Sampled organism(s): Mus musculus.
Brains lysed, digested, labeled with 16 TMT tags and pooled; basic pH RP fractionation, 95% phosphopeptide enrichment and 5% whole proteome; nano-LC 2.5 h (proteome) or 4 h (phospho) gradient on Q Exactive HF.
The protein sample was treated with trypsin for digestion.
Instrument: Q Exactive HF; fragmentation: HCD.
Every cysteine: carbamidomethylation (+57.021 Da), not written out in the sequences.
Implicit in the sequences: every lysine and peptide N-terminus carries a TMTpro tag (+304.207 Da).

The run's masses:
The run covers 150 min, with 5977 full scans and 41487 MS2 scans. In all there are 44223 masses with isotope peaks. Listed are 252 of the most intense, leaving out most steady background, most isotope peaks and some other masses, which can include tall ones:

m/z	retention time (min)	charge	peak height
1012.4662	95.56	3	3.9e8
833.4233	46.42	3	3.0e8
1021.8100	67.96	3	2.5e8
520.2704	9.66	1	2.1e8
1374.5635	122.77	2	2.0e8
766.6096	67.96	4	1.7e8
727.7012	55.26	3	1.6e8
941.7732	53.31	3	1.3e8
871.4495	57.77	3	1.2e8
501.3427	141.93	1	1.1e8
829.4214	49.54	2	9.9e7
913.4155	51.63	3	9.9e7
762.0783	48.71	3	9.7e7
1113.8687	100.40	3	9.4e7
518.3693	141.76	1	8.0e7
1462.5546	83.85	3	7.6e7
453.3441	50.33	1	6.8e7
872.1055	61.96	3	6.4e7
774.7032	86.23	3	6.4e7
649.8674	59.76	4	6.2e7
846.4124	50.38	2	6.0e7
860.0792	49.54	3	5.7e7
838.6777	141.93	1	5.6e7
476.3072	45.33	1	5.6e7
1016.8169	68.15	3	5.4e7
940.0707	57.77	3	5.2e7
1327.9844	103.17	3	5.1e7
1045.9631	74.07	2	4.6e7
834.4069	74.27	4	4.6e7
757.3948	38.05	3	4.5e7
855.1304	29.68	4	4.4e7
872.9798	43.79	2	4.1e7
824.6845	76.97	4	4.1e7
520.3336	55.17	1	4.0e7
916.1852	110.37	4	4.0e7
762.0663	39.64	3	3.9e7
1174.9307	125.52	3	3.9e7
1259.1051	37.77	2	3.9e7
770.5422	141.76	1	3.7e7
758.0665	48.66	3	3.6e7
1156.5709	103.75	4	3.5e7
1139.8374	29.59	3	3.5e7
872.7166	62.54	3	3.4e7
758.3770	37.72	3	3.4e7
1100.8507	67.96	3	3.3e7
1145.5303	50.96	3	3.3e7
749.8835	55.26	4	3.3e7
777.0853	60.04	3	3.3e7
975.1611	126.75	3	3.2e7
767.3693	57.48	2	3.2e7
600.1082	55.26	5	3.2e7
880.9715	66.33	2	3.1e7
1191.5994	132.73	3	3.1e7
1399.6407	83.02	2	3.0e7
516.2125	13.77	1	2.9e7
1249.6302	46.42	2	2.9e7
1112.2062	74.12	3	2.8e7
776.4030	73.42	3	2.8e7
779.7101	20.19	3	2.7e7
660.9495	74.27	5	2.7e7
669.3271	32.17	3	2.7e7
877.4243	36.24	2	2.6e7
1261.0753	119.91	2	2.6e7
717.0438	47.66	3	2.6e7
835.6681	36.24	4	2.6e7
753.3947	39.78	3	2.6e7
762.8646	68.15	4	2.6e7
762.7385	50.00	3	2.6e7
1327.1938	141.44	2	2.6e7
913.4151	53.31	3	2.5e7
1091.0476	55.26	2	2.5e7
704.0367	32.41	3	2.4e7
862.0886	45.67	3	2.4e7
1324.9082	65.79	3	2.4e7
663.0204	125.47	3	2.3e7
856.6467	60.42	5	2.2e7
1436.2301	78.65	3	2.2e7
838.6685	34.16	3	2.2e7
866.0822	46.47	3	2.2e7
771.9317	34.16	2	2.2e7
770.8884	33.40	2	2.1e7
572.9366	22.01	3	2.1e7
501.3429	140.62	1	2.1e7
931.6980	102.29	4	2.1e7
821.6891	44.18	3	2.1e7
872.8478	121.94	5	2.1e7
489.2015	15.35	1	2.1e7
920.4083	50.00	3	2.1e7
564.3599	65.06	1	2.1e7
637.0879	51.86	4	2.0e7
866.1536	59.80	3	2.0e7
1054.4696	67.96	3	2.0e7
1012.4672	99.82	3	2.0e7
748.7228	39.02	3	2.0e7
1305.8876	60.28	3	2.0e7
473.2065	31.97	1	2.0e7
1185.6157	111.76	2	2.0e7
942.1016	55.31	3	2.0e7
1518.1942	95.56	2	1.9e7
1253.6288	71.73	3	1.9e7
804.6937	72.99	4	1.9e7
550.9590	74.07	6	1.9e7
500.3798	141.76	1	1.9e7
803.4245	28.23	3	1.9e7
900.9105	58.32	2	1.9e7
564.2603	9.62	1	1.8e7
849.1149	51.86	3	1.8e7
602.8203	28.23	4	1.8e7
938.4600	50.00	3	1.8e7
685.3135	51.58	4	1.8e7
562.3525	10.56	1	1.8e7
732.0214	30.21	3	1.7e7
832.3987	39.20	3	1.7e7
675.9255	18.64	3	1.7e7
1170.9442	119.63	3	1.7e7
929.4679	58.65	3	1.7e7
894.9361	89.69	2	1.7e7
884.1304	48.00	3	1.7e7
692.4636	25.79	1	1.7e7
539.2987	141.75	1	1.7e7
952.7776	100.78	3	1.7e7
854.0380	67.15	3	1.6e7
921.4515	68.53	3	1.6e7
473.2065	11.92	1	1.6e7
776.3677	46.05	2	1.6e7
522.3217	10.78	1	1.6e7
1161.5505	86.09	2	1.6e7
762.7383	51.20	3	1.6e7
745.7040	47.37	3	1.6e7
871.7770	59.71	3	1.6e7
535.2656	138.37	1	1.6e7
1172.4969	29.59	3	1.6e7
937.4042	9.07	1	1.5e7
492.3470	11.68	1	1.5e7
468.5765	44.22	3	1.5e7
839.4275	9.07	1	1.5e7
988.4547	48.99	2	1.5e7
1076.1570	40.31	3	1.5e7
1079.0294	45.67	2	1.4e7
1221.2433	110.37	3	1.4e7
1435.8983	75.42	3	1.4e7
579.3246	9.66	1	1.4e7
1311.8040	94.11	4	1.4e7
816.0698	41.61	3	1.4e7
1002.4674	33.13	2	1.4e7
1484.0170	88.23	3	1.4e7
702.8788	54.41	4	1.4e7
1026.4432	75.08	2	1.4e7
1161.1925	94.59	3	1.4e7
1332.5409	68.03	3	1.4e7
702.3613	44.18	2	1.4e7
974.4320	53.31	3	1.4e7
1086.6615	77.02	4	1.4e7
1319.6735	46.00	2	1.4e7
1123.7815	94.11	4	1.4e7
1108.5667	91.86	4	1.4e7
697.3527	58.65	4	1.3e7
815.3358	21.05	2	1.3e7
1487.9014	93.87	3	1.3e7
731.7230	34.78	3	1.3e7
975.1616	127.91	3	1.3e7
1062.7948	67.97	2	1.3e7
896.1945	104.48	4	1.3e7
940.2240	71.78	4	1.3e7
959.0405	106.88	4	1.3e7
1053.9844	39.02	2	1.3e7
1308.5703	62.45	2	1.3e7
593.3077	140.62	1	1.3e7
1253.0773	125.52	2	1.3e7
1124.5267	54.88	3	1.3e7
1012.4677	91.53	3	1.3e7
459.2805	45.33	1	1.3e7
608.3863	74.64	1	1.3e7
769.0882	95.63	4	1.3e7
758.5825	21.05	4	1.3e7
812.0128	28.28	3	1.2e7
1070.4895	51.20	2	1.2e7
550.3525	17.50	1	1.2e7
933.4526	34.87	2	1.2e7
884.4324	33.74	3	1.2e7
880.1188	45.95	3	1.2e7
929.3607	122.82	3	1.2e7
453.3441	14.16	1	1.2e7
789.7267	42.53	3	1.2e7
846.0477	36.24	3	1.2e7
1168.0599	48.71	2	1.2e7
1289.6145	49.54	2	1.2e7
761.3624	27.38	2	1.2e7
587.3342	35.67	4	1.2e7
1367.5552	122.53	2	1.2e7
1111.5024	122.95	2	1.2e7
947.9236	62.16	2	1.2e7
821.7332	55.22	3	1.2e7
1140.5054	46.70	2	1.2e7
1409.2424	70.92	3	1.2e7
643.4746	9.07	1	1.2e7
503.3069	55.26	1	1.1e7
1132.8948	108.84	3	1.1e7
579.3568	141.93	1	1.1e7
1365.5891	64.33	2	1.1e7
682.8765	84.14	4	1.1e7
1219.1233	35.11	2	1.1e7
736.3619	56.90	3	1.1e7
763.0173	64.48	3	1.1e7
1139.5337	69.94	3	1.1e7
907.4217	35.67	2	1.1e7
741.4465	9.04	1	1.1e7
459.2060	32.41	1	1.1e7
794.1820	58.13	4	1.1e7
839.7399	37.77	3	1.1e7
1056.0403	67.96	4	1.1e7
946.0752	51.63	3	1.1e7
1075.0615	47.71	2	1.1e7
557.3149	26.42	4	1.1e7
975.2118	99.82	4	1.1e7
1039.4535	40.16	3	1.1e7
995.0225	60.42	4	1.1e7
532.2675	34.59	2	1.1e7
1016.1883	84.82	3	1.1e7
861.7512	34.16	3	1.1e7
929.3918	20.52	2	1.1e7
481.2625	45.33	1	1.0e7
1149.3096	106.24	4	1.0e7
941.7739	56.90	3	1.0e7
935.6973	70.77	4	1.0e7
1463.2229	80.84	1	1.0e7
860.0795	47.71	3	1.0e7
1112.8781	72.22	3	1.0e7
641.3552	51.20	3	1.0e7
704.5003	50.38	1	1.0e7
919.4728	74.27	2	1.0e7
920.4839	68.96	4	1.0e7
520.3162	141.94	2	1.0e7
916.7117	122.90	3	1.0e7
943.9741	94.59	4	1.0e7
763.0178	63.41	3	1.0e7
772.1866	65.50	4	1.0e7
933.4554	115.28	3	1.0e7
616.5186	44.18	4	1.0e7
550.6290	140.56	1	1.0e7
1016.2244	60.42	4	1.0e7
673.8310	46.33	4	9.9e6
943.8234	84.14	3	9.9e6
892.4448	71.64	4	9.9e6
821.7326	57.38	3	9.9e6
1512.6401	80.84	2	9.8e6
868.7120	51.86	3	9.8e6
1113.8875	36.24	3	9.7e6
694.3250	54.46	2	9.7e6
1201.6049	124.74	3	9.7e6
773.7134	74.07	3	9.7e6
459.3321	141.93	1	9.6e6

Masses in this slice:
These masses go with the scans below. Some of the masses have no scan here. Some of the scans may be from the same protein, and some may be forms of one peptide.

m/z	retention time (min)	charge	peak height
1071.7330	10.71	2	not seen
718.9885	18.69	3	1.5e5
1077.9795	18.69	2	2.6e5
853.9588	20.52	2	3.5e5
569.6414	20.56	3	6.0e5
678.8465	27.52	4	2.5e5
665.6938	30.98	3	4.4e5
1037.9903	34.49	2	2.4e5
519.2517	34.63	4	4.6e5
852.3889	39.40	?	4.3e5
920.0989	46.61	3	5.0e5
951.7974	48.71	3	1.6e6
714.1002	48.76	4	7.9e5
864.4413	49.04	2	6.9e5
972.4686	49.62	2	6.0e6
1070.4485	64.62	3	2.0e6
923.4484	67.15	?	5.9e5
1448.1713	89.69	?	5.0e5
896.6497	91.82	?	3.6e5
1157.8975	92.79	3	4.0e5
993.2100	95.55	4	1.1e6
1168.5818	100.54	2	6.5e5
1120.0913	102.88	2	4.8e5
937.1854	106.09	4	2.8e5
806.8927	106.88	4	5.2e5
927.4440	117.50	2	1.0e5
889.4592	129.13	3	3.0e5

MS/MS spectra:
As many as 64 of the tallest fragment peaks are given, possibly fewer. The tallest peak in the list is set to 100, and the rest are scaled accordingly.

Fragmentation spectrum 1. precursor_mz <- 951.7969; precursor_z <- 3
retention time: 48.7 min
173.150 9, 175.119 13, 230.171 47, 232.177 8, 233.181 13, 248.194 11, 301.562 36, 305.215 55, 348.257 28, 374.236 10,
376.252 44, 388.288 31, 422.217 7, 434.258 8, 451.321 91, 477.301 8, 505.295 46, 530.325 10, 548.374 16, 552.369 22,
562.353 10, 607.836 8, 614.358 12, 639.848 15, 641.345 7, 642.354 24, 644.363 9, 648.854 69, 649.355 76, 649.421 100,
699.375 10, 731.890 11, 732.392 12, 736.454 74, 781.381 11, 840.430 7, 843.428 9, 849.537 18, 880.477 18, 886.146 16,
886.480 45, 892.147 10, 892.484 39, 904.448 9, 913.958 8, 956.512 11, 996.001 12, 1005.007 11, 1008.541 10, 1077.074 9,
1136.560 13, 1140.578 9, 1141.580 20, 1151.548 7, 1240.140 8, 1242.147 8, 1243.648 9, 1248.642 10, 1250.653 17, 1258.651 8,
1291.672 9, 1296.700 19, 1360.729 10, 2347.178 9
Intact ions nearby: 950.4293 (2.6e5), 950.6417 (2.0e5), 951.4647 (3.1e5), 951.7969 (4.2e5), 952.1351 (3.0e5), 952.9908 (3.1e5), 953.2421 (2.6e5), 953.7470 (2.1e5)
Top hit: AEHGSGLTRT[Phospho]PSS[Phospho]EEISPTK picked at isotope +1
Confidence: 50%
Also possible: AEHGSGLTRT[Phospho]PS[Phospho]SEEISPTK picked at isotope +1 (prob. 45%)
Positional isomers that this scan does not fully resolve.
Protein: RalA-binding protein 1 (Ralbp1, Q62172)
Identified fragments for the leading candidate:
y1	451.321
y2	552.369
y3	649.421
y4	736.454
y5	849.537
b1	376.252
b2	505.295
b3	642.354
b4	699.375
b6	843.428
b6^2+	422.217
b7	956.512
y10-98	1360.729
b10-98	1296.700
b10-98^2+	648.854
a1	348.257
a2	477.301
a3	614.358
whole tag	305.215
b10-98^2+ M+1	649.355

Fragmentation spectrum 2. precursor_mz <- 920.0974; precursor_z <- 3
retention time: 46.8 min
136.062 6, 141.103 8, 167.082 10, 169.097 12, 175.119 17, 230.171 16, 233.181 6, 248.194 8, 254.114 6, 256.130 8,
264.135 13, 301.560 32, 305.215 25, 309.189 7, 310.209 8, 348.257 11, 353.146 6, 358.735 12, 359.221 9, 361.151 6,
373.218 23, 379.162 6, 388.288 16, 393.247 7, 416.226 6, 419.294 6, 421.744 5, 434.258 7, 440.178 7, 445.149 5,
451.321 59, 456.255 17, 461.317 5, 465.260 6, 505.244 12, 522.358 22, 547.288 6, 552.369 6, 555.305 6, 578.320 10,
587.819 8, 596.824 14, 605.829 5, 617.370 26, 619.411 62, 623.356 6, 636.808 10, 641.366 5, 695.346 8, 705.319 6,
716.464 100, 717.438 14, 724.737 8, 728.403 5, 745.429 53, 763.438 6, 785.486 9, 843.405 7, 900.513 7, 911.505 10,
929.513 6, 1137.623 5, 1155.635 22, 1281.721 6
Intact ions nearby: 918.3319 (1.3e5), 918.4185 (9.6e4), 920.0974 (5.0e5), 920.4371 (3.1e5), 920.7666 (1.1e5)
Top hit: RSS[Phospho]QPSPTT[Phospho]VPASDS[Phospho]PPAK
Confidence: 25%
Also possible: RSS[Phospho]QPSPT[Phospho]TVPASDS[Phospho]PPAK (prob. 20%); RS[Phospho]SQPSPTT[Phospho]VPASDS[Phospho]PPAK (prob. 15%); RS[Phospho]SQPSPT[Phospho]TVPASDS[Phospho]PPAK (prob. 15%)
Positional isomers that this scan does not fully resolve.
Protein: MAP7 domain-containing protein 1 (Map7d1, A2AJI0), if the peptide is right
Identified fragments for the leading candidate:
y1	451.321
y2	522.358
y3	619.411
y3^2+	310.209
y4	716.464
y4^2+	358.735
b1	461.317
b4	843.405
y5-98	785.486
y5-98^2+	393.247
y6-98	900.513
y9-98	1155.635
y9-98^2+	578.320
b3-98	617.370
b3-98^2+	309.189
b4-98	745.429
b4-98^2+	373.218
b5-98^2+	421.744
b6-98	929.513
b6-98^2+	465.260
b6-18^2+	505.244
internal PA-28	141.103
internal PA	169.097
internal PAS	256.130
whole tag	305.215

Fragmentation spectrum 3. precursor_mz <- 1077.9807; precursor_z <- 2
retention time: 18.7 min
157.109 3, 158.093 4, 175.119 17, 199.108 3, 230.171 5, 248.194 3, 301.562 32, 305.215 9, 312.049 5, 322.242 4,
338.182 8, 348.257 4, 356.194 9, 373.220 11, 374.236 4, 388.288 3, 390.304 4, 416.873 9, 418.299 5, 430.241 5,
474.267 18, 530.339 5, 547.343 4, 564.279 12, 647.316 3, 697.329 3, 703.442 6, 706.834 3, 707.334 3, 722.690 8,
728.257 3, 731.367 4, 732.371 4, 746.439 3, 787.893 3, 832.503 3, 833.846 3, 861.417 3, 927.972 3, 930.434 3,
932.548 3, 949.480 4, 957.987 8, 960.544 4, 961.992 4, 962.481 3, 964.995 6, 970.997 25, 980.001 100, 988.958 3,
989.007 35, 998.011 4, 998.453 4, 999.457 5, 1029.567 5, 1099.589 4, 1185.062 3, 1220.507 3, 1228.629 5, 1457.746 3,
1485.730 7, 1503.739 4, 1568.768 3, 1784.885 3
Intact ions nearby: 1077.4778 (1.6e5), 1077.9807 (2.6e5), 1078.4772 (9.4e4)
Top hit: IERQES[Phospho]S[Phospho]EQETPTR picked at isotope +1
Confidence: 98%
Also possible: none found
Protein: Spectrin beta chain (Sptbn4, Q8VIE5)
Identified fragments:
y1	175.119
y3	373.220
y4	474.267
y6	731.367
b1	418.299
b2	547.343
b3	703.442
b5	960.544
y1-18	157.109
y1-17	158.093
y3-17	356.194
b6-98	1029.567
a1	390.304
a5	932.548
whole tag	305.215
y6 M+1	732.371

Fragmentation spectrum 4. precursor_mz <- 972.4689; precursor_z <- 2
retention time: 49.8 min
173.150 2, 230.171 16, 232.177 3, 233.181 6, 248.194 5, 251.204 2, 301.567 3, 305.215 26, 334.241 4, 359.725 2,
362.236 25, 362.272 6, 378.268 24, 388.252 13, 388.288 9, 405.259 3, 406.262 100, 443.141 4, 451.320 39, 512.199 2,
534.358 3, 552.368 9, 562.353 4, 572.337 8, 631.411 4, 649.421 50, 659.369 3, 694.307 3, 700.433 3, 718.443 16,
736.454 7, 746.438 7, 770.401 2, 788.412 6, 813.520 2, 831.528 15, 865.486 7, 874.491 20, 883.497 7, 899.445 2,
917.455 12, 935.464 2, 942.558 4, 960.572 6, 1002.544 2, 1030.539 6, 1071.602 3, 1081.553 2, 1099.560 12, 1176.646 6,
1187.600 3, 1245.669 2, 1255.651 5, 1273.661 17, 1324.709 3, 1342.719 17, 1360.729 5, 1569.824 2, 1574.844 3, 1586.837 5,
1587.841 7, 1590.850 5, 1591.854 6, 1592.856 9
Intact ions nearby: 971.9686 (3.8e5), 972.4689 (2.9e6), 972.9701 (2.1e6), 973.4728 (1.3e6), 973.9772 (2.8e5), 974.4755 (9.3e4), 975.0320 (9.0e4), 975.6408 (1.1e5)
Top hit: T[Phospho]PSSEEIS[Phospho]PTK
Confidence: 50%
Also possible: TPS[Phospho]SEEIS[Phospho]PTK (prob. 45%)
Positional isomers that this scan does not fully resolve.
Protein: RalA-binding protein 1 (Ralbp1, Q62172)
Identified fragments for the leading candidate:
y1	451.320
y2	552.368
y3	649.421
y7	1187.600
y2-18	534.358
y3-18	631.411
y4-98	718.443
y5-98	831.528
y6-98	960.572
y8-98	1176.646
y10-98	1360.729
b3-98	572.337
b4-98	659.369
b5-98	788.412
b6-98	917.455
b7-98	1030.539
whole tag	305.215

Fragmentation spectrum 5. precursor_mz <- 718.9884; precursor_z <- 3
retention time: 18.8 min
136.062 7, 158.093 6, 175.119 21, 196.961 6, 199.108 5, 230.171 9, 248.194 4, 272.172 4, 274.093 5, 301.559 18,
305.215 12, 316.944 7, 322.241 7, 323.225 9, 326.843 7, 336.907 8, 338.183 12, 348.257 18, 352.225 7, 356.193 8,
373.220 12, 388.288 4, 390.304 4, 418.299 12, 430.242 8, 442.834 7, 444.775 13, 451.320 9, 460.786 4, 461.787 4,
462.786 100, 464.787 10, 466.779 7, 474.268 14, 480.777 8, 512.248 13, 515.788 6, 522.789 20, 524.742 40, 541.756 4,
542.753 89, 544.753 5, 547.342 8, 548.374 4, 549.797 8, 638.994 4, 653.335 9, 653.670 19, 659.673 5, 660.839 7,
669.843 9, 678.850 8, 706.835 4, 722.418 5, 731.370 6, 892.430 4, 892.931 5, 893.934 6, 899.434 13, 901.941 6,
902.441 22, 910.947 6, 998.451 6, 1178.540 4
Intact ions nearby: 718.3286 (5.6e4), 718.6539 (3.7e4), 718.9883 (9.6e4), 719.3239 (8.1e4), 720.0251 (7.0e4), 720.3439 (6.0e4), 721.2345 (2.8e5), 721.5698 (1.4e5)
Top hit: IERQES[Phospho]S[Phospho]EQETPTR picked at isotope +1
Confidence: 90%
Also possible: none found
Protein: Spectrin beta chain (Sptbn4, Q8VIE5)
Identified fragments:
y1	175.119
y3	373.220
y4	474.268
y6	731.370
b1	418.299
b2	547.342
b3^2+	352.225
b5^2+	480.777
y1-17	158.093
y3-17	356.193
a1	390.304
whole tag	305.215

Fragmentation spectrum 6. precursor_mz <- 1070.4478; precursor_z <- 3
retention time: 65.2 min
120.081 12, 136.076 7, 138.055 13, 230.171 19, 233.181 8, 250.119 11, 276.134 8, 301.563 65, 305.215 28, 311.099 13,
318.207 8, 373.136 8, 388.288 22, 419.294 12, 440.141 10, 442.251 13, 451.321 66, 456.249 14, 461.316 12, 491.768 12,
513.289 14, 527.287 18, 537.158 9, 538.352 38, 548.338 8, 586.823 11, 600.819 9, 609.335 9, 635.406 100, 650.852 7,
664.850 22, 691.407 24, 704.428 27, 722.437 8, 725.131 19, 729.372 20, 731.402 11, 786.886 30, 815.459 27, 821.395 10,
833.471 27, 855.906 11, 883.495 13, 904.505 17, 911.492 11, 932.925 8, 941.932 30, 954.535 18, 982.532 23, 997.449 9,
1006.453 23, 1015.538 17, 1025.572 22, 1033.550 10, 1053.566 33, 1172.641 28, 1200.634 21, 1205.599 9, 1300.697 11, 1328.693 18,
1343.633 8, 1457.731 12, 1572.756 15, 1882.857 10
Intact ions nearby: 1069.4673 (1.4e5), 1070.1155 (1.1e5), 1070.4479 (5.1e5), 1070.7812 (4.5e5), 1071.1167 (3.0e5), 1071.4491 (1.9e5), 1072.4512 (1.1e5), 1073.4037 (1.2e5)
Top hit: RTEGYAAFQEDS[Phospho]S[Phospho]GDEAES[Phospho]PSK
Confidence: 99%
Also possible: none found
Protein: RalA-binding protein 1 (Ralbp1, Q62172)
Identified fragments:
y1	451.321
y2	538.352
y3	635.406
y3^2+	318.207
b1	461.316
b3	691.407
b5	911.492
b5^2+	456.249
b6	982.532
b6^2+	491.768
b7	1053.566
b7^2+	527.287
b8	1200.634
b8^2+	600.819
b9	1328.693
b9^2+	664.850
b10	1457.731
b10^2+	729.372
b11	1572.756
b11^2+	786.886
y4-98	704.428
y5-98	833.471
y6-98	904.505
y7-98	1033.550
y9-98	1205.599
b4-17	731.402
b12-98^2+	821.395
a5	883.495
a6	954.535
a7	1025.572
a8	1172.641
a9	1300.697
internal FQ	276.134
internal QED	373.136
imm(F)	120.081
imm(Y)	136.076
whole tag	305.215

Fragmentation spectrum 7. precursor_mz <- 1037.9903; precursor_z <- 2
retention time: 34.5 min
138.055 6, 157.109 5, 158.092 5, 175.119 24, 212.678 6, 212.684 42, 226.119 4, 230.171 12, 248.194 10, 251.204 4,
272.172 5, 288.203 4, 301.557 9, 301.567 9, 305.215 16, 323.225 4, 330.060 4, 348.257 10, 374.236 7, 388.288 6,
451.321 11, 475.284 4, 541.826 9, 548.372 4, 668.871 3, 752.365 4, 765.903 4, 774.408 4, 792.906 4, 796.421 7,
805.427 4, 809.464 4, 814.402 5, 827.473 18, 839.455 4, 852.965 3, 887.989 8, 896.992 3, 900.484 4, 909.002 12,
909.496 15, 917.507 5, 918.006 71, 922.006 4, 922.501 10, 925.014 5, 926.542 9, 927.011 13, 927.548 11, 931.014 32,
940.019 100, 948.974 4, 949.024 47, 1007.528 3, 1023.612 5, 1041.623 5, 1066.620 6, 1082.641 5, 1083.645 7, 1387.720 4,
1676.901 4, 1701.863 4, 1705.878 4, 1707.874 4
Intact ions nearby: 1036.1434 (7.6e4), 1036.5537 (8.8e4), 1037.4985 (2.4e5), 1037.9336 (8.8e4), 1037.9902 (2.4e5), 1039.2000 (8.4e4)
Top hit: S[Phospho]TS[Phospho]HDRVPQSVQIR picked at isotope +1
Confidence: 65%
Also possible: ST[Phospho]S[Phospho]HDRVPQSVQIR picked at isotope +1 (prob. 10%)
Positional isomers that this scan does not fully resolve.
Protein: Rho GTPase-activating protein 21 (Arhgap21, Q6DFV3), if the peptide is right
Identified fragments for the leading candidate:
y1	175.119
y2	288.203
y7	827.473
y8	926.542
y9	1082.641
y9^2+	541.826
y1-18	157.109
y1-17	158.092
y7-18	809.464
b2-98	475.284
whole tag	305.215
y8 M+1	927.548
y9 M+1	1083.645

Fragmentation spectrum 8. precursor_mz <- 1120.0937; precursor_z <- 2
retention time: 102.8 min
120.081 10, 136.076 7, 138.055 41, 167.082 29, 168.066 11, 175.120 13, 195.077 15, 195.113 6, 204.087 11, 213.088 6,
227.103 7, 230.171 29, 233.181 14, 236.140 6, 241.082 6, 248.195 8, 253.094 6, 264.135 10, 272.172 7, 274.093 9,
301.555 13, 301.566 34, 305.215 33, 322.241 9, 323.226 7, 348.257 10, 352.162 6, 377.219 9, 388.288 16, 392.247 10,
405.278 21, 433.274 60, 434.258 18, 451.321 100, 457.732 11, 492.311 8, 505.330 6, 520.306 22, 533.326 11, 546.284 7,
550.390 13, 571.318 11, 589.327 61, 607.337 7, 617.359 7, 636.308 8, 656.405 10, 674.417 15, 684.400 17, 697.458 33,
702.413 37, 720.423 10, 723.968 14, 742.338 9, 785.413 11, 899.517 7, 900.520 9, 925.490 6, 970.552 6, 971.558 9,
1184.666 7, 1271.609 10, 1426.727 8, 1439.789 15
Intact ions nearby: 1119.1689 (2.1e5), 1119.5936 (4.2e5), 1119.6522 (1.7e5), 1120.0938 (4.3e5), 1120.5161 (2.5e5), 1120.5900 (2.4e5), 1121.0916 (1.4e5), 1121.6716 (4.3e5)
Top hit: QSSLPGT[Phospho]GGVASDFVK picked at isotope +1
Confidence: 85%
Also possible: QSS[Phospho]LPGTGGVASDFVK picked at isotope +1 (prob. 10%)
Positional isomers that this scan does not fully resolve.
Protein: Serine/threonine-protein kinase WNK2 (Wnk2, Q3UH66)
Identified fragments for the leading candidate:
y1	451.321
y2	550.390
y3	697.458
y5	899.517
y6	970.552
b1	433.274
b2	520.306
b3	607.337
b4	720.423
b3-18	589.327
b4-18	702.413
a1	405.278
a2	492.311
imm(F)	120.081
whole tag	305.215
y5 M+1	900.520
y6 M+1	971.558

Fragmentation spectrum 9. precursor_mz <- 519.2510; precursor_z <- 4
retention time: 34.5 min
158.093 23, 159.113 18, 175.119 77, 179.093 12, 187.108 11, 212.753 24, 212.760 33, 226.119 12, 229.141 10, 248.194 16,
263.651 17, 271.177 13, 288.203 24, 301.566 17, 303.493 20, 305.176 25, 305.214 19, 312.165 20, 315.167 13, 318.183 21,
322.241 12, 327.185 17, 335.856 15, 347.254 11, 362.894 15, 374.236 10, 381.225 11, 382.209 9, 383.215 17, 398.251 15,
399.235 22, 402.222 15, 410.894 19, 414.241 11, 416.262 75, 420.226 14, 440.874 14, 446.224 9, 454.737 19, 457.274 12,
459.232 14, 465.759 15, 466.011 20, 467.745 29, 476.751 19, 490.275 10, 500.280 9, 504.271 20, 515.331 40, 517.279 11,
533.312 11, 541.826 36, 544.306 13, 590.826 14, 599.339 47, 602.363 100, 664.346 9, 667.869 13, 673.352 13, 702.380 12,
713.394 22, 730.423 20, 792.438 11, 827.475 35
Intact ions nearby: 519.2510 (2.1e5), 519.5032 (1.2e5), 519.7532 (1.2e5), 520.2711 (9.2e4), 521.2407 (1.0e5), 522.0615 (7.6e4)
Top hit: S[Phospho]TS[Phospho]HDRVPQSVQIR
Confidence: 50%
Also possible: S[Phospho]T[Phospho]SHDRVPQSVQIR (prob. 40%); ST[Phospho]S[Phospho]HDRVPQSVQIR (prob. 5%)
Positional isomers that this scan does not fully resolve.
Protein: Rho GTPase-activating protein 21 (Arhgap21, Q6DFV3)
Identified fragments for the leading candidate:
y1	175.119
y2	288.203
y3	416.262
y4	515.331
y5	602.363
y6	730.423
y7	827.475
y7^2+	414.241
y9^2+	541.826
y10^2+	599.339
y11^2+	667.869
y1-17	158.093
y2-17	271.177
y3-18	398.251
y3-17	399.235
y6-17	713.394
y9-17^2+	533.312
y10-17^2+	590.826
y12-98^2+	702.380
internal SV-28	159.113
internal SV	187.108
internal PQ	226.119
internal QSV	315.167
whole tag	305.214

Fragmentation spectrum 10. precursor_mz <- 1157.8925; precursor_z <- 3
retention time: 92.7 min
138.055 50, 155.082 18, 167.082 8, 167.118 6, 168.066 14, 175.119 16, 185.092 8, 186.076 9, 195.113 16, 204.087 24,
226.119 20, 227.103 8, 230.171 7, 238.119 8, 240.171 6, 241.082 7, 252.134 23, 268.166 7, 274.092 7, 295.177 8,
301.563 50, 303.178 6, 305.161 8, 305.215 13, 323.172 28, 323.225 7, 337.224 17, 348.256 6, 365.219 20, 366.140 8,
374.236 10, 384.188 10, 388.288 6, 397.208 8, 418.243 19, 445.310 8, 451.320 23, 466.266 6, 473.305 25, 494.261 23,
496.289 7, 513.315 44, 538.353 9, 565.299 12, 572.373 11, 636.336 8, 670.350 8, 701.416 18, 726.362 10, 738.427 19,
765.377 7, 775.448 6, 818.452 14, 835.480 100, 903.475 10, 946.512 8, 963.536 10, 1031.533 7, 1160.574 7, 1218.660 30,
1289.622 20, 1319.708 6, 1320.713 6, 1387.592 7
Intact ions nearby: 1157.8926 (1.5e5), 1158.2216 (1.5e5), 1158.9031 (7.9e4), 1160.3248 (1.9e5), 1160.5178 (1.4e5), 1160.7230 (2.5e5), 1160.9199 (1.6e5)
Top hit: S[Phospho]VVESDQEEPPGLEAAETPSAQPPQPLQR picked at isotope +1
Confidence: 99%
Also possible: none found
Protein: Serine/threonine-protein kinase WNK2 (Wnk2, Q3UH66)
Identified fragments:
y1	175.119
y2	303.178
y4	513.315
y6	738.427
y7	835.480
y7^2+	418.243
y8	963.536
y11	1218.660
y12	1319.708
b3	670.350
b9	1387.592
y4-17	496.289
y7-17	818.452
y8-17	946.512
b2-98	473.305
b3-98	572.373
b4-98	701.416
b6-98	903.475
b7-98	1031.533
b8-98	1160.574
b9-98	1289.622
internal PG	155.082
internal PS-18	167.082
internal PP-28	167.118
internal PS	185.092
internal PP	195.113
internal QP	226.119
internal EP	227.103
internal PPG	252.134
internal PGL	268.166
internal QPP	323.172
internal PPGL	365.219
internal PSAQ	384.188
internal PGLE	397.208
internal PPGLE	494.261
internal PPGLEA	565.299
whole tag	305.215
y12 M+1	1320.713

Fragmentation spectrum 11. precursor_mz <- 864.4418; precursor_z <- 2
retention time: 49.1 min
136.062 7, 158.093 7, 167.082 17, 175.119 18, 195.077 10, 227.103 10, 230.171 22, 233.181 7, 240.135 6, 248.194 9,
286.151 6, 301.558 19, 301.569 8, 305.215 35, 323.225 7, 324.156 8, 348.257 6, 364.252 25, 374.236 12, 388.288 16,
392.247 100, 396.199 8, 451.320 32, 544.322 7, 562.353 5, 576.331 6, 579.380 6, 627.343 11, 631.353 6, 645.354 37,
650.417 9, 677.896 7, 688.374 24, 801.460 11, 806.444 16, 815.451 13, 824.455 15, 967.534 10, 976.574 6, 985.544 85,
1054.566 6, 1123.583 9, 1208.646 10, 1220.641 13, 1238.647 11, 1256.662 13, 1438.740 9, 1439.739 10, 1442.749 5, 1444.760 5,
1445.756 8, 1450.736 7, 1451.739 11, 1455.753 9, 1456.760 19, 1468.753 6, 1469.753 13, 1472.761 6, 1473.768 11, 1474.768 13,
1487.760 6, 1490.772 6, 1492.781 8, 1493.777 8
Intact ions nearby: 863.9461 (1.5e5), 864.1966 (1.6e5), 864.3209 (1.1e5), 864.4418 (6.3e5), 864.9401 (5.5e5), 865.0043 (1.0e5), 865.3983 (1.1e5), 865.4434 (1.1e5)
Top hit: SPSS[Phospho]PSLGSLQQR
Confidence: 99%
Also possible: none found
Protein: CAP-Gly domain-containing linker protein 3 (Clip3, B9EHT4)
Identified fragments:
y1	175.119
y4	544.322
y5	631.353
y6	688.374
y7	801.460
y9	985.544
b1	392.247
b3	576.331
y1-17	158.093
y2-17	286.151
y9-18	967.534
y10-98	1054.566
y12-98	1238.647
b4-98	645.354
a1	364.252
precursor-98^2+	815.451
whole tag	305.215

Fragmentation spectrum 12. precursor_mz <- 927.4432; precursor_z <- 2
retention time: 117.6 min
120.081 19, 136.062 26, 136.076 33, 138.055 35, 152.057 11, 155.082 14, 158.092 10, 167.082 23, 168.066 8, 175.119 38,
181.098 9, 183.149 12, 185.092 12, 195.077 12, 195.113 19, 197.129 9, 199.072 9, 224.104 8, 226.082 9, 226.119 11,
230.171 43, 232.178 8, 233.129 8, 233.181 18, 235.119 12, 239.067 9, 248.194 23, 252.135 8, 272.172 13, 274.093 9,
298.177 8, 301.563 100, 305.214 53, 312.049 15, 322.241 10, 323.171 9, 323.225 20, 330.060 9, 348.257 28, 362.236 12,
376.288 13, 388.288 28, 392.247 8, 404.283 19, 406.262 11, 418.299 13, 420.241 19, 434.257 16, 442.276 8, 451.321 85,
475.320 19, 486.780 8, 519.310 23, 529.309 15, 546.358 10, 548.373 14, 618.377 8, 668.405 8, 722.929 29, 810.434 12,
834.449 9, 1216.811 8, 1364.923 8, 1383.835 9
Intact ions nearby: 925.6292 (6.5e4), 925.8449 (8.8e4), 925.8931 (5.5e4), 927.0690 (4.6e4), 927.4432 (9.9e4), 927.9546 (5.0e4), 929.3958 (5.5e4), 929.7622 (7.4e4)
Top hit: GLADS[Phospho]GCWGDK
Confidence: 25%
Also possible: none found
Protein: Alpha-protein kinase 3 (Alpk3, Q924C5), if the peptide is right
Identified fragments:
y1	451.321
b1	362.236
b2	475.320
b3	546.358
whole tag	305.214

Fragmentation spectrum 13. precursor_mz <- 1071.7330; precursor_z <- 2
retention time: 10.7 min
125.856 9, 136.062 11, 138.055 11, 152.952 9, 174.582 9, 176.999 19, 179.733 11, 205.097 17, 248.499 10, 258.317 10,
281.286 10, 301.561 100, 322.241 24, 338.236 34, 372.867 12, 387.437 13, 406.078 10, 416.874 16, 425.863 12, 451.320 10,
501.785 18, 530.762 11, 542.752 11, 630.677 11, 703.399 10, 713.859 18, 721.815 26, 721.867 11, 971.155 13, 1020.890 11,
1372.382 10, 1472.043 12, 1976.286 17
Top hit: none found

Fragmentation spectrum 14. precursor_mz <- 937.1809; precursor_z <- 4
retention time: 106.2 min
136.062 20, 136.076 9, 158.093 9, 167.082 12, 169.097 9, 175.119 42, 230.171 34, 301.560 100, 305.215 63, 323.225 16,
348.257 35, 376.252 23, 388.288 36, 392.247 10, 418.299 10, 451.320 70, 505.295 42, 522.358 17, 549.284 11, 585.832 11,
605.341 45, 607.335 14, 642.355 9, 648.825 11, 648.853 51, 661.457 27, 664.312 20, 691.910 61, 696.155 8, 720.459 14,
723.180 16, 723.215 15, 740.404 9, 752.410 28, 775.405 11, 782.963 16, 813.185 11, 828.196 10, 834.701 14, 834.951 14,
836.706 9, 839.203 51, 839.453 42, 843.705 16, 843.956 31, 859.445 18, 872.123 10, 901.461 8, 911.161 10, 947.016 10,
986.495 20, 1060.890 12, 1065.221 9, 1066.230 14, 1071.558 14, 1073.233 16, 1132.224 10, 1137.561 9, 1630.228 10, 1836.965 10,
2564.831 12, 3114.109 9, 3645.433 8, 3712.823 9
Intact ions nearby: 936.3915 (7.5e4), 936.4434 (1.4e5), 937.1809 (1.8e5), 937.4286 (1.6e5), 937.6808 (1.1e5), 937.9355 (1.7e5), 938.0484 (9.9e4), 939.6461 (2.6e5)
Top hit: AEHGSGLTRT[Phospho]PS[Phospho]S[Phospho]EEIS[Phospho]PTKFPGLYR
Confidence: 85%
Also possible: none found
Protein: RalA-binding protein 1 (Ralbp1, Q62172)
Identified fragments:
y1	175.119
y5	605.341
y6	752.410
y9^2+	691.910
y10^2+	775.405
b1	376.252
b2	505.295
b3	642.355
b9^2+	607.335
y1-17	158.093
y11-98^2+	782.963
b10-98^2+	648.853
a1	348.257
imm(Y)	136.076
whole tag	305.215

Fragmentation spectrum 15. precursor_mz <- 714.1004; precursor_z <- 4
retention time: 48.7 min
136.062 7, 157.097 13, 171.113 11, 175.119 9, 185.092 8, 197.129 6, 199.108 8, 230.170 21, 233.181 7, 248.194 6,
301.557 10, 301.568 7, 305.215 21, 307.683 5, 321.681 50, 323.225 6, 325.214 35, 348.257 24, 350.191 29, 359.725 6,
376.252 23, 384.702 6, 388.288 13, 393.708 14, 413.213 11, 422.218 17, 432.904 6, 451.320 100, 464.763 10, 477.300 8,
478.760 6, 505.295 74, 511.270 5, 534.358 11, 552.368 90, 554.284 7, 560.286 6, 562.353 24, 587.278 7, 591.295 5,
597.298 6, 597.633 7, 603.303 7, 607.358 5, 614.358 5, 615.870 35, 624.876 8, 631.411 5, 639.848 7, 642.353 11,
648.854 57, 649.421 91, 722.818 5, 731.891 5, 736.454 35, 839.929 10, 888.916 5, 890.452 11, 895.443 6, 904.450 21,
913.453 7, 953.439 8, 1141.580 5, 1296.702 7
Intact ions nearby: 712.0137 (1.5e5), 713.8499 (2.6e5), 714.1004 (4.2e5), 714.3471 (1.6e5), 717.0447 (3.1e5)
Top hit: AEHGSGLTRT[Phospho]PS[Phospho]SEEISPTK picked at isotope +1
Confidence: 50%
Also possible: AEHGSGLTRT[Phospho]PSS[Phospho]EEISPTK picked at isotope +1 (prob. 40%)
Positional isomers that this scan does not fully resolve.
Protein: RalA-binding protein 1 (Ralbp1, Q62172)
Identified fragments for the leading candidate:
y1	451.320
y2	552.368
y3	649.421
y3^2+	325.214
y4	736.454
b1	376.252
b2	505.295
b3	642.353
b3^2+	321.681
b4^2+	350.191
b5^2+	393.708
b6^2+	422.218
b7^2+	478.760
y2-18	534.358
y3-18	631.411
y4-18^2+	359.725
b5-18^2+	384.702
b6-18^2+	413.213
b10-98	1296.702
b10-98^2+	648.854
b14-98^2+	888.916
b15-98^2+	953.439
a1	348.257
a2	477.300
a3	614.358
internal SP-28	157.097
internal GL	171.113
internal SP	185.092
internal PT	199.108
whole tag	305.215

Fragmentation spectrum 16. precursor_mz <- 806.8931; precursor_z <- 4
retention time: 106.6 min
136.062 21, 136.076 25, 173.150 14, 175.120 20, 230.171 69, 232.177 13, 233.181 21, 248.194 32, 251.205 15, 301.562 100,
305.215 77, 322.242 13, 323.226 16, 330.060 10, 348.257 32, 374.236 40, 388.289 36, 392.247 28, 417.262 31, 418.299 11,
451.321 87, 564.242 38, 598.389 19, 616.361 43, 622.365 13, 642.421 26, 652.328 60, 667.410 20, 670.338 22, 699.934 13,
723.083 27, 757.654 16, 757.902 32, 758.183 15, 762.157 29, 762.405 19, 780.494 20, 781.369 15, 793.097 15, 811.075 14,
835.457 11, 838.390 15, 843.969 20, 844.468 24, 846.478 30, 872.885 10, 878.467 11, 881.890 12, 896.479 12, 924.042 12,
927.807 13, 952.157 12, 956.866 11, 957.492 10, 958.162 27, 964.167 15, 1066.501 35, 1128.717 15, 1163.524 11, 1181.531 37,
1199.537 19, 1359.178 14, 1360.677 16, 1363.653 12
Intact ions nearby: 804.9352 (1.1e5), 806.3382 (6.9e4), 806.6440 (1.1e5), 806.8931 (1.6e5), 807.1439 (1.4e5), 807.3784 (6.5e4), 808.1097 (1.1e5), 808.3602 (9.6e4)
Top hit: S[Phospho]YDEGLDDYREDAKLS[Phospho]FK picked at isotope +1
Confidence: 99%
Also possible: none found
Protein: Rho GTPase-activating protein 21 (Arhgap21, Q6DFV3)
Identified fragments:
y1	451.321
y2	598.389
y4	878.467
y3-98	667.410
y4-98	780.494
y6-98^2+	642.421
y7-98^2+	699.934
y10-98^2+	924.042
b3-98	652.328
b4-98	781.369
b5-98	838.390
b7-98	1066.501
b8-98	1181.531
b12-98^2+	872.885
internal DYRE	564.242
imm(Y)	136.076
whole tag	305.215

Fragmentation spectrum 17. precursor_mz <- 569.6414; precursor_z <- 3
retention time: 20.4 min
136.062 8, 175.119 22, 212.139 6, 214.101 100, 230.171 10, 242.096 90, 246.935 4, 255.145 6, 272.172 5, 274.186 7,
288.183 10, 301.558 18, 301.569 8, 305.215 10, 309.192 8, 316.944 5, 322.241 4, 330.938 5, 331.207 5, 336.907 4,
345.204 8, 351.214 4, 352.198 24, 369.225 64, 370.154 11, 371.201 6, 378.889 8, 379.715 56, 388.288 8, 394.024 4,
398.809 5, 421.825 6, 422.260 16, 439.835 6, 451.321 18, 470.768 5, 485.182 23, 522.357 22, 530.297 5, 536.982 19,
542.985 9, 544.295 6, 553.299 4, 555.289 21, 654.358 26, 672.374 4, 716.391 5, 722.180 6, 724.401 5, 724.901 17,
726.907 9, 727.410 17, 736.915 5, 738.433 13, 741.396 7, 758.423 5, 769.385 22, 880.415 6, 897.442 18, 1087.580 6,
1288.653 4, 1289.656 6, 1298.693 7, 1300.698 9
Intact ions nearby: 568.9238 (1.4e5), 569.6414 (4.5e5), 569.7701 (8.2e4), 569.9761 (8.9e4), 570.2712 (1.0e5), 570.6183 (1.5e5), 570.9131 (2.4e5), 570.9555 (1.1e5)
Top hit: RNNS[Phospho]ISEAK
Confidence: 98%
Also possible: none found
Protein: 1-phosphatidylinositol 4,5-bisphosphate phosphodiesterase beta-3 (Plcb3, P51432)
Identified fragments:
y1	451.321
y2	522.357
y4	738.433
b2^2+	288.183
b3^2+	345.204
b3-17	672.374
b4-98	758.423
b4-98^2+	379.715
b7-98	1087.580
b7-98^2+	544.295
precursor-98^3+	536.982
whole tag	305.215

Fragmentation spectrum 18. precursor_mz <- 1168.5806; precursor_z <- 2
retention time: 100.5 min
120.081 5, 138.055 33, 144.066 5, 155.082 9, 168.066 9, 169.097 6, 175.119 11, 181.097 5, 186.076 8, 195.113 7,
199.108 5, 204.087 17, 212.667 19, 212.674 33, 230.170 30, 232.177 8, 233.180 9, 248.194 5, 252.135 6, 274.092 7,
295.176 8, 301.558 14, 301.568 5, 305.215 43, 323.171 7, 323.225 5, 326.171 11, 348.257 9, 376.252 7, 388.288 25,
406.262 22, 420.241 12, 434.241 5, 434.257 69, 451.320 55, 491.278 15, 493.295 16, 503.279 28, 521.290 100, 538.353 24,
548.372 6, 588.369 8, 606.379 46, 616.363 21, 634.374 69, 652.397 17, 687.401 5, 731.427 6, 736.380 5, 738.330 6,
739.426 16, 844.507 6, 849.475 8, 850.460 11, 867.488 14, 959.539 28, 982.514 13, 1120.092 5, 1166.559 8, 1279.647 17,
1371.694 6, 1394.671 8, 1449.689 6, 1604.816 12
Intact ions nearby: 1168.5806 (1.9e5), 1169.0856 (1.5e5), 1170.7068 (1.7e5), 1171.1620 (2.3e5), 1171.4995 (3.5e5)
Top hit: ESLPLDLS[Phospho]DDQSNSK
Confidence: 99%
Also possible: none found
Protein: Nuclear valosin-containing protein-like (Nvl, Q9DBY8)
Identified fragments:
y1	451.320
y2	538.353
y3	652.397
y4	739.426
y5	867.488
y6	982.514
b1	434.257
b2	521.290
b3	634.374
b4	731.427
b5	844.507
b6	959.539
y5-18	849.475
y5-17	850.460
y8-98	1166.559
y9-98	1279.647
y10-98	1394.671
y12-98	1604.816
b2-18	503.279
b3-18	616.363
b10-98	1371.694
a1	406.262
a2	493.295
a3	606.379
internal PLD	326.171
whole tag	305.215

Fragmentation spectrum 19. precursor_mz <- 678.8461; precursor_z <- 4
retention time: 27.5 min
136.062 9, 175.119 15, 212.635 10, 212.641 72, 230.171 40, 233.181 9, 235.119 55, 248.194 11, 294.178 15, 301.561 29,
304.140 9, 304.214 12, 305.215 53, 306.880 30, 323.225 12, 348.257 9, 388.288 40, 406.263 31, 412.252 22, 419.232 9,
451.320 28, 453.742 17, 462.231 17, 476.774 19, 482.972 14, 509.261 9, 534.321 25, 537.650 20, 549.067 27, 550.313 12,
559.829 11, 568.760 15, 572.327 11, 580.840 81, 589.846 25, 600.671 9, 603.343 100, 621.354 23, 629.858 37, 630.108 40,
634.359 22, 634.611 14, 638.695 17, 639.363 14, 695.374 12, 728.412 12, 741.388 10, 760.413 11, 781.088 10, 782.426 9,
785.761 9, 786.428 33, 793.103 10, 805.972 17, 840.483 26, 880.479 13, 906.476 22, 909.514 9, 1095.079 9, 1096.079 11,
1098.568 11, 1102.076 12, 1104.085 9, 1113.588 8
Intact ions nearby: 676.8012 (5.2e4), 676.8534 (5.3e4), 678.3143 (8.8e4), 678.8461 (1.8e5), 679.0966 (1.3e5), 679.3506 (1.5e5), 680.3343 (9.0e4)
Top hit: TQS[Phospho]PHS[Phospho]PKEESERK
Confidence: 99%
Also possible: none found
Protein: Rho GTPase-activating protein 21 (Arhgap21, Q6DFV3)
Identified fragments:
y1	451.320
y2^2+	304.214
y4^2+	412.252
y5^2+	476.774
y8^2+	805.972
y8^3+	537.650
b1	406.263
b2	534.321
y9-98^2+	840.483
b3-98	603.343
b5-98^2+	419.232
whole tag	305.215

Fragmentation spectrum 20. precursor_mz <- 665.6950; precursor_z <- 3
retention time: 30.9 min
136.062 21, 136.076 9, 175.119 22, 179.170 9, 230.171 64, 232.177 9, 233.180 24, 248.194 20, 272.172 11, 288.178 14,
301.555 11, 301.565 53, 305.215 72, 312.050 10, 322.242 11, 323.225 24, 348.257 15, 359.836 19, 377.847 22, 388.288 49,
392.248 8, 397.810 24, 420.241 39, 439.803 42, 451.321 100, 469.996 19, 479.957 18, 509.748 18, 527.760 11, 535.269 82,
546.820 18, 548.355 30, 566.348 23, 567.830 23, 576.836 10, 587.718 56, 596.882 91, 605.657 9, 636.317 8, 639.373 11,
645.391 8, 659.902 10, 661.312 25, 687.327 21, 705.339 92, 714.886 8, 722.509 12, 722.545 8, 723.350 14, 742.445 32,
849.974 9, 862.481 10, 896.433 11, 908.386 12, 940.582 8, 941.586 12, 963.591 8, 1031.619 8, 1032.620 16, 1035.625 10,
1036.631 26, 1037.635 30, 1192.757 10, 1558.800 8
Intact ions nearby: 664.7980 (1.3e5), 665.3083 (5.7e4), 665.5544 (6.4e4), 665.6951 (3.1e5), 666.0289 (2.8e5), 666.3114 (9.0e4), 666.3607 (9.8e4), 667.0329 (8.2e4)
Top hit: DDTS[Phospho]PPKDK
Confidence: 99%
Also possible: none found
Protein: Rho GTPase-activating protein 21 (Arhgap21, Q6DFV3)
Identified fragments:
y1	451.321
y2	566.348
y4^2+	548.355
y5	1192.757
y5^2+	596.882
b1	420.241
b2	535.269
b3	636.317
y8-17	1558.800
b4-98	705.339
a1	392.248
internal PKD	645.391
internal PPKD	742.445
whole tag	305.215

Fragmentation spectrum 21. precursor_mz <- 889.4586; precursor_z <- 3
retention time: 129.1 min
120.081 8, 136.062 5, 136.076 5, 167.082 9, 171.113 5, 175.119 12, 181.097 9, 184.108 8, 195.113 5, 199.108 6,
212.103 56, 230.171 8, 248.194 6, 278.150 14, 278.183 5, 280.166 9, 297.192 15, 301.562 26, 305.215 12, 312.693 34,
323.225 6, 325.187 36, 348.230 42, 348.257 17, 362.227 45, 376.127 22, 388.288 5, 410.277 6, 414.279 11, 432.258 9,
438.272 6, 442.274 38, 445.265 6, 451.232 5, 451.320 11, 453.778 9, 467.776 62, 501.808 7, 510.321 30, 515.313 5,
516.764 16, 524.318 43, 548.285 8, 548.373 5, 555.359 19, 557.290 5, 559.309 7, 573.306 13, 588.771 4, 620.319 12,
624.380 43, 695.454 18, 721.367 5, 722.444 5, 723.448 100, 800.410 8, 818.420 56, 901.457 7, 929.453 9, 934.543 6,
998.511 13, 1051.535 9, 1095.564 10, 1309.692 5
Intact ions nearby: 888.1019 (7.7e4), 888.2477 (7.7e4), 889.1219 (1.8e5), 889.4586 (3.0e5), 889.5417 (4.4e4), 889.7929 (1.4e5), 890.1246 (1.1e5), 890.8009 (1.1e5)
Top hit: HLS[Phospho]VPNIIITPPT[Phospho]PTGMGLSR picked at isotope +1
Confidence: 90%
Also possible: HLS[Phospho]VPNIIIT[Phospho]PPTPTGMGLSR picked at isotope +1 (prob. 10%)
Positional isomers that this scan does not fully resolve.
Protein: Uncharacterized protein C16orf74 homolog (Q8K1L6)
Identified fragments for the leading candidate:
y1	175.119
y4	432.258
y6	620.319
y7	721.367
y8	818.420
b1	442.274
b2	555.359
b2^2+	278.183
b6^2+	516.764
b7^2+	573.306
y8-18	800.410
y9-98	901.457
y9-98^2+	451.232
y10-98	998.511
y11-98	1095.564
y11-98^2+	548.285
y13-98	1309.692
b3-98	624.380
b3-98^2+	312.693
b4-98	723.448
b4-98^2+	362.227
b6-98	934.543
b6-98^2+	467.776
b7-98^2+	524.318
a1	414.279
internal GL	171.113
internal TP-18	181.097
internal PN-28	184.108
internal PP	195.113
internal TP	199.108
internal PN	212.103
internal PNI	325.187
internal PPT[Phospho]	376.127
internal PNII	438.272
whole tag	305.215

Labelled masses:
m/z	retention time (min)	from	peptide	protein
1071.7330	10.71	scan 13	no label	-
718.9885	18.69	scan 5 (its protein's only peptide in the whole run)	IERQES[Phospho]S[Phospho]EQETPTR picked at isotope +1	Sptbn4 (rests on one peptide)
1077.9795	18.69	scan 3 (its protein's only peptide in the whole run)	IERQES[Phospho]S[Phospho]EQETPTR picked at isotope +1	Sptbn4 (rests on one peptide)
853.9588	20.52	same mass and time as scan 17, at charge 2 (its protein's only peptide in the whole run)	RNNS[Phospho]ISEAK	Plcb3 (rests on one peptide)
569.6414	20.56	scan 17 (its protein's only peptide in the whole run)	RNNS[Phospho]ISEAK	Plcb3 (rests on one peptide)
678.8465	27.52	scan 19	TQS[Phospho]PHS[Phospho]PKEESERK	Arhgap21
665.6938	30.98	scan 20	DDTS[Phospho]PPKDK	Arhgap21
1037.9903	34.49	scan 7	S[Phospho]TS[Phospho]HDRVPQSVQIR picked at isotope +1 (uncertain)	Arhgap21, if the peptide is right
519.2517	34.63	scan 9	S[Phospho]TS[Phospho]HDRVPQSVQIR (site uncertain)	Arhgap21
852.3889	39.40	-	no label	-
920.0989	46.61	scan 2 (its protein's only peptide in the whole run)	RSS[Phospho]QPSPTT[Phospho]VPASDS[Phospho]PPAK (only a guess)	Map7d1, if the peptide is right (rests on one peptide)
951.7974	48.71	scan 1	AEHGSGLTRT[Phospho]PSS[Phospho]EEISPTK picked at isotope +1 (site uncertain)	Ralbp1
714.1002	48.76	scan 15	AEHGSGLTRT[Phospho]PS[Phospho]SEEISPTK picked at isotope +1 (site uncertain)	Ralbp1
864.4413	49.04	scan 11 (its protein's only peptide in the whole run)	SPSS[Phospho]PSLGSLQQR	Clip3 (rests on one peptide)
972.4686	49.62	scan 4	T[Phospho]PSSEEIS[Phospho]PTK (site uncertain)	Ralbp1
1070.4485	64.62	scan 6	RTEGYAAFQEDS[Phospho]S[Phospho]GDEAES[Phospho]PSK	Ralbp1
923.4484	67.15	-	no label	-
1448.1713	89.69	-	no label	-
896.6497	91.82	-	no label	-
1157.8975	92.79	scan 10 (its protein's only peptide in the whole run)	S[Phospho]VVESDQEEPPGLEAAETPSAQPPQPLQR picked at isotope +1	Wnk2 (rests on one peptide)
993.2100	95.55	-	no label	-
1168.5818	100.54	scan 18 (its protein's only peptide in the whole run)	ESLPLDLS[Phospho]DDQSNSK	Nvl (rests on one peptide)
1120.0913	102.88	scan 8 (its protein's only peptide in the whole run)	QSSLPGT[Phospho]GGVASDFVK picked at isotope +1 (site uncertain)	Wnk2 (rests on one peptide)
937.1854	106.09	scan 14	AEHGSGLTRT[Phospho]PS[Phospho]S[Phospho]EEIS[Phospho]PTKFPGLYR	Ralbp1
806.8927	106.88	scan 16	S[Phospho]YDEGLDDYREDAKLS[Phospho]FK picked at isotope +1	Arhgap21
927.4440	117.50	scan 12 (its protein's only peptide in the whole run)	GLADS[Phospho]GCWGDK (only a guess)	Alpk3, if the peptide is right (rests on one peptide)
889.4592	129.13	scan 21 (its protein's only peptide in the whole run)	HLS[Phospho]VPNIIITPPT[Phospho]PTGMGLSR picked at isotope +1 (site uncertain)	Uncharacterized protein C16orf74 homolog (Q8K1L6) (rests on one peptide)

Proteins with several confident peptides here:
- Scans 1, 4, 6, 14 and 15: 4 peptides of RalA-binding protein 1 (Ralbp1, Q62172). These scans cover residues 18-43 and 81-102 of its 648 residues.
- Scans 8 and 10: 2 peptides of Serine/threonine-protein kinase WNK2 (Wnk2, Q3UH66). These scans cover residues 45-73 and 1768-1783 of its 2149 residues.
- Scans 9, 16, 19 and 20: 4 peptides of Rho GTPase-activating protein 21 (Arhgap21, Q6DFV3). These scans cover residues 436-449, 875-892, 1088-1101 and 1106-1114 of its 1945 residues. Scan 7 may belong here too.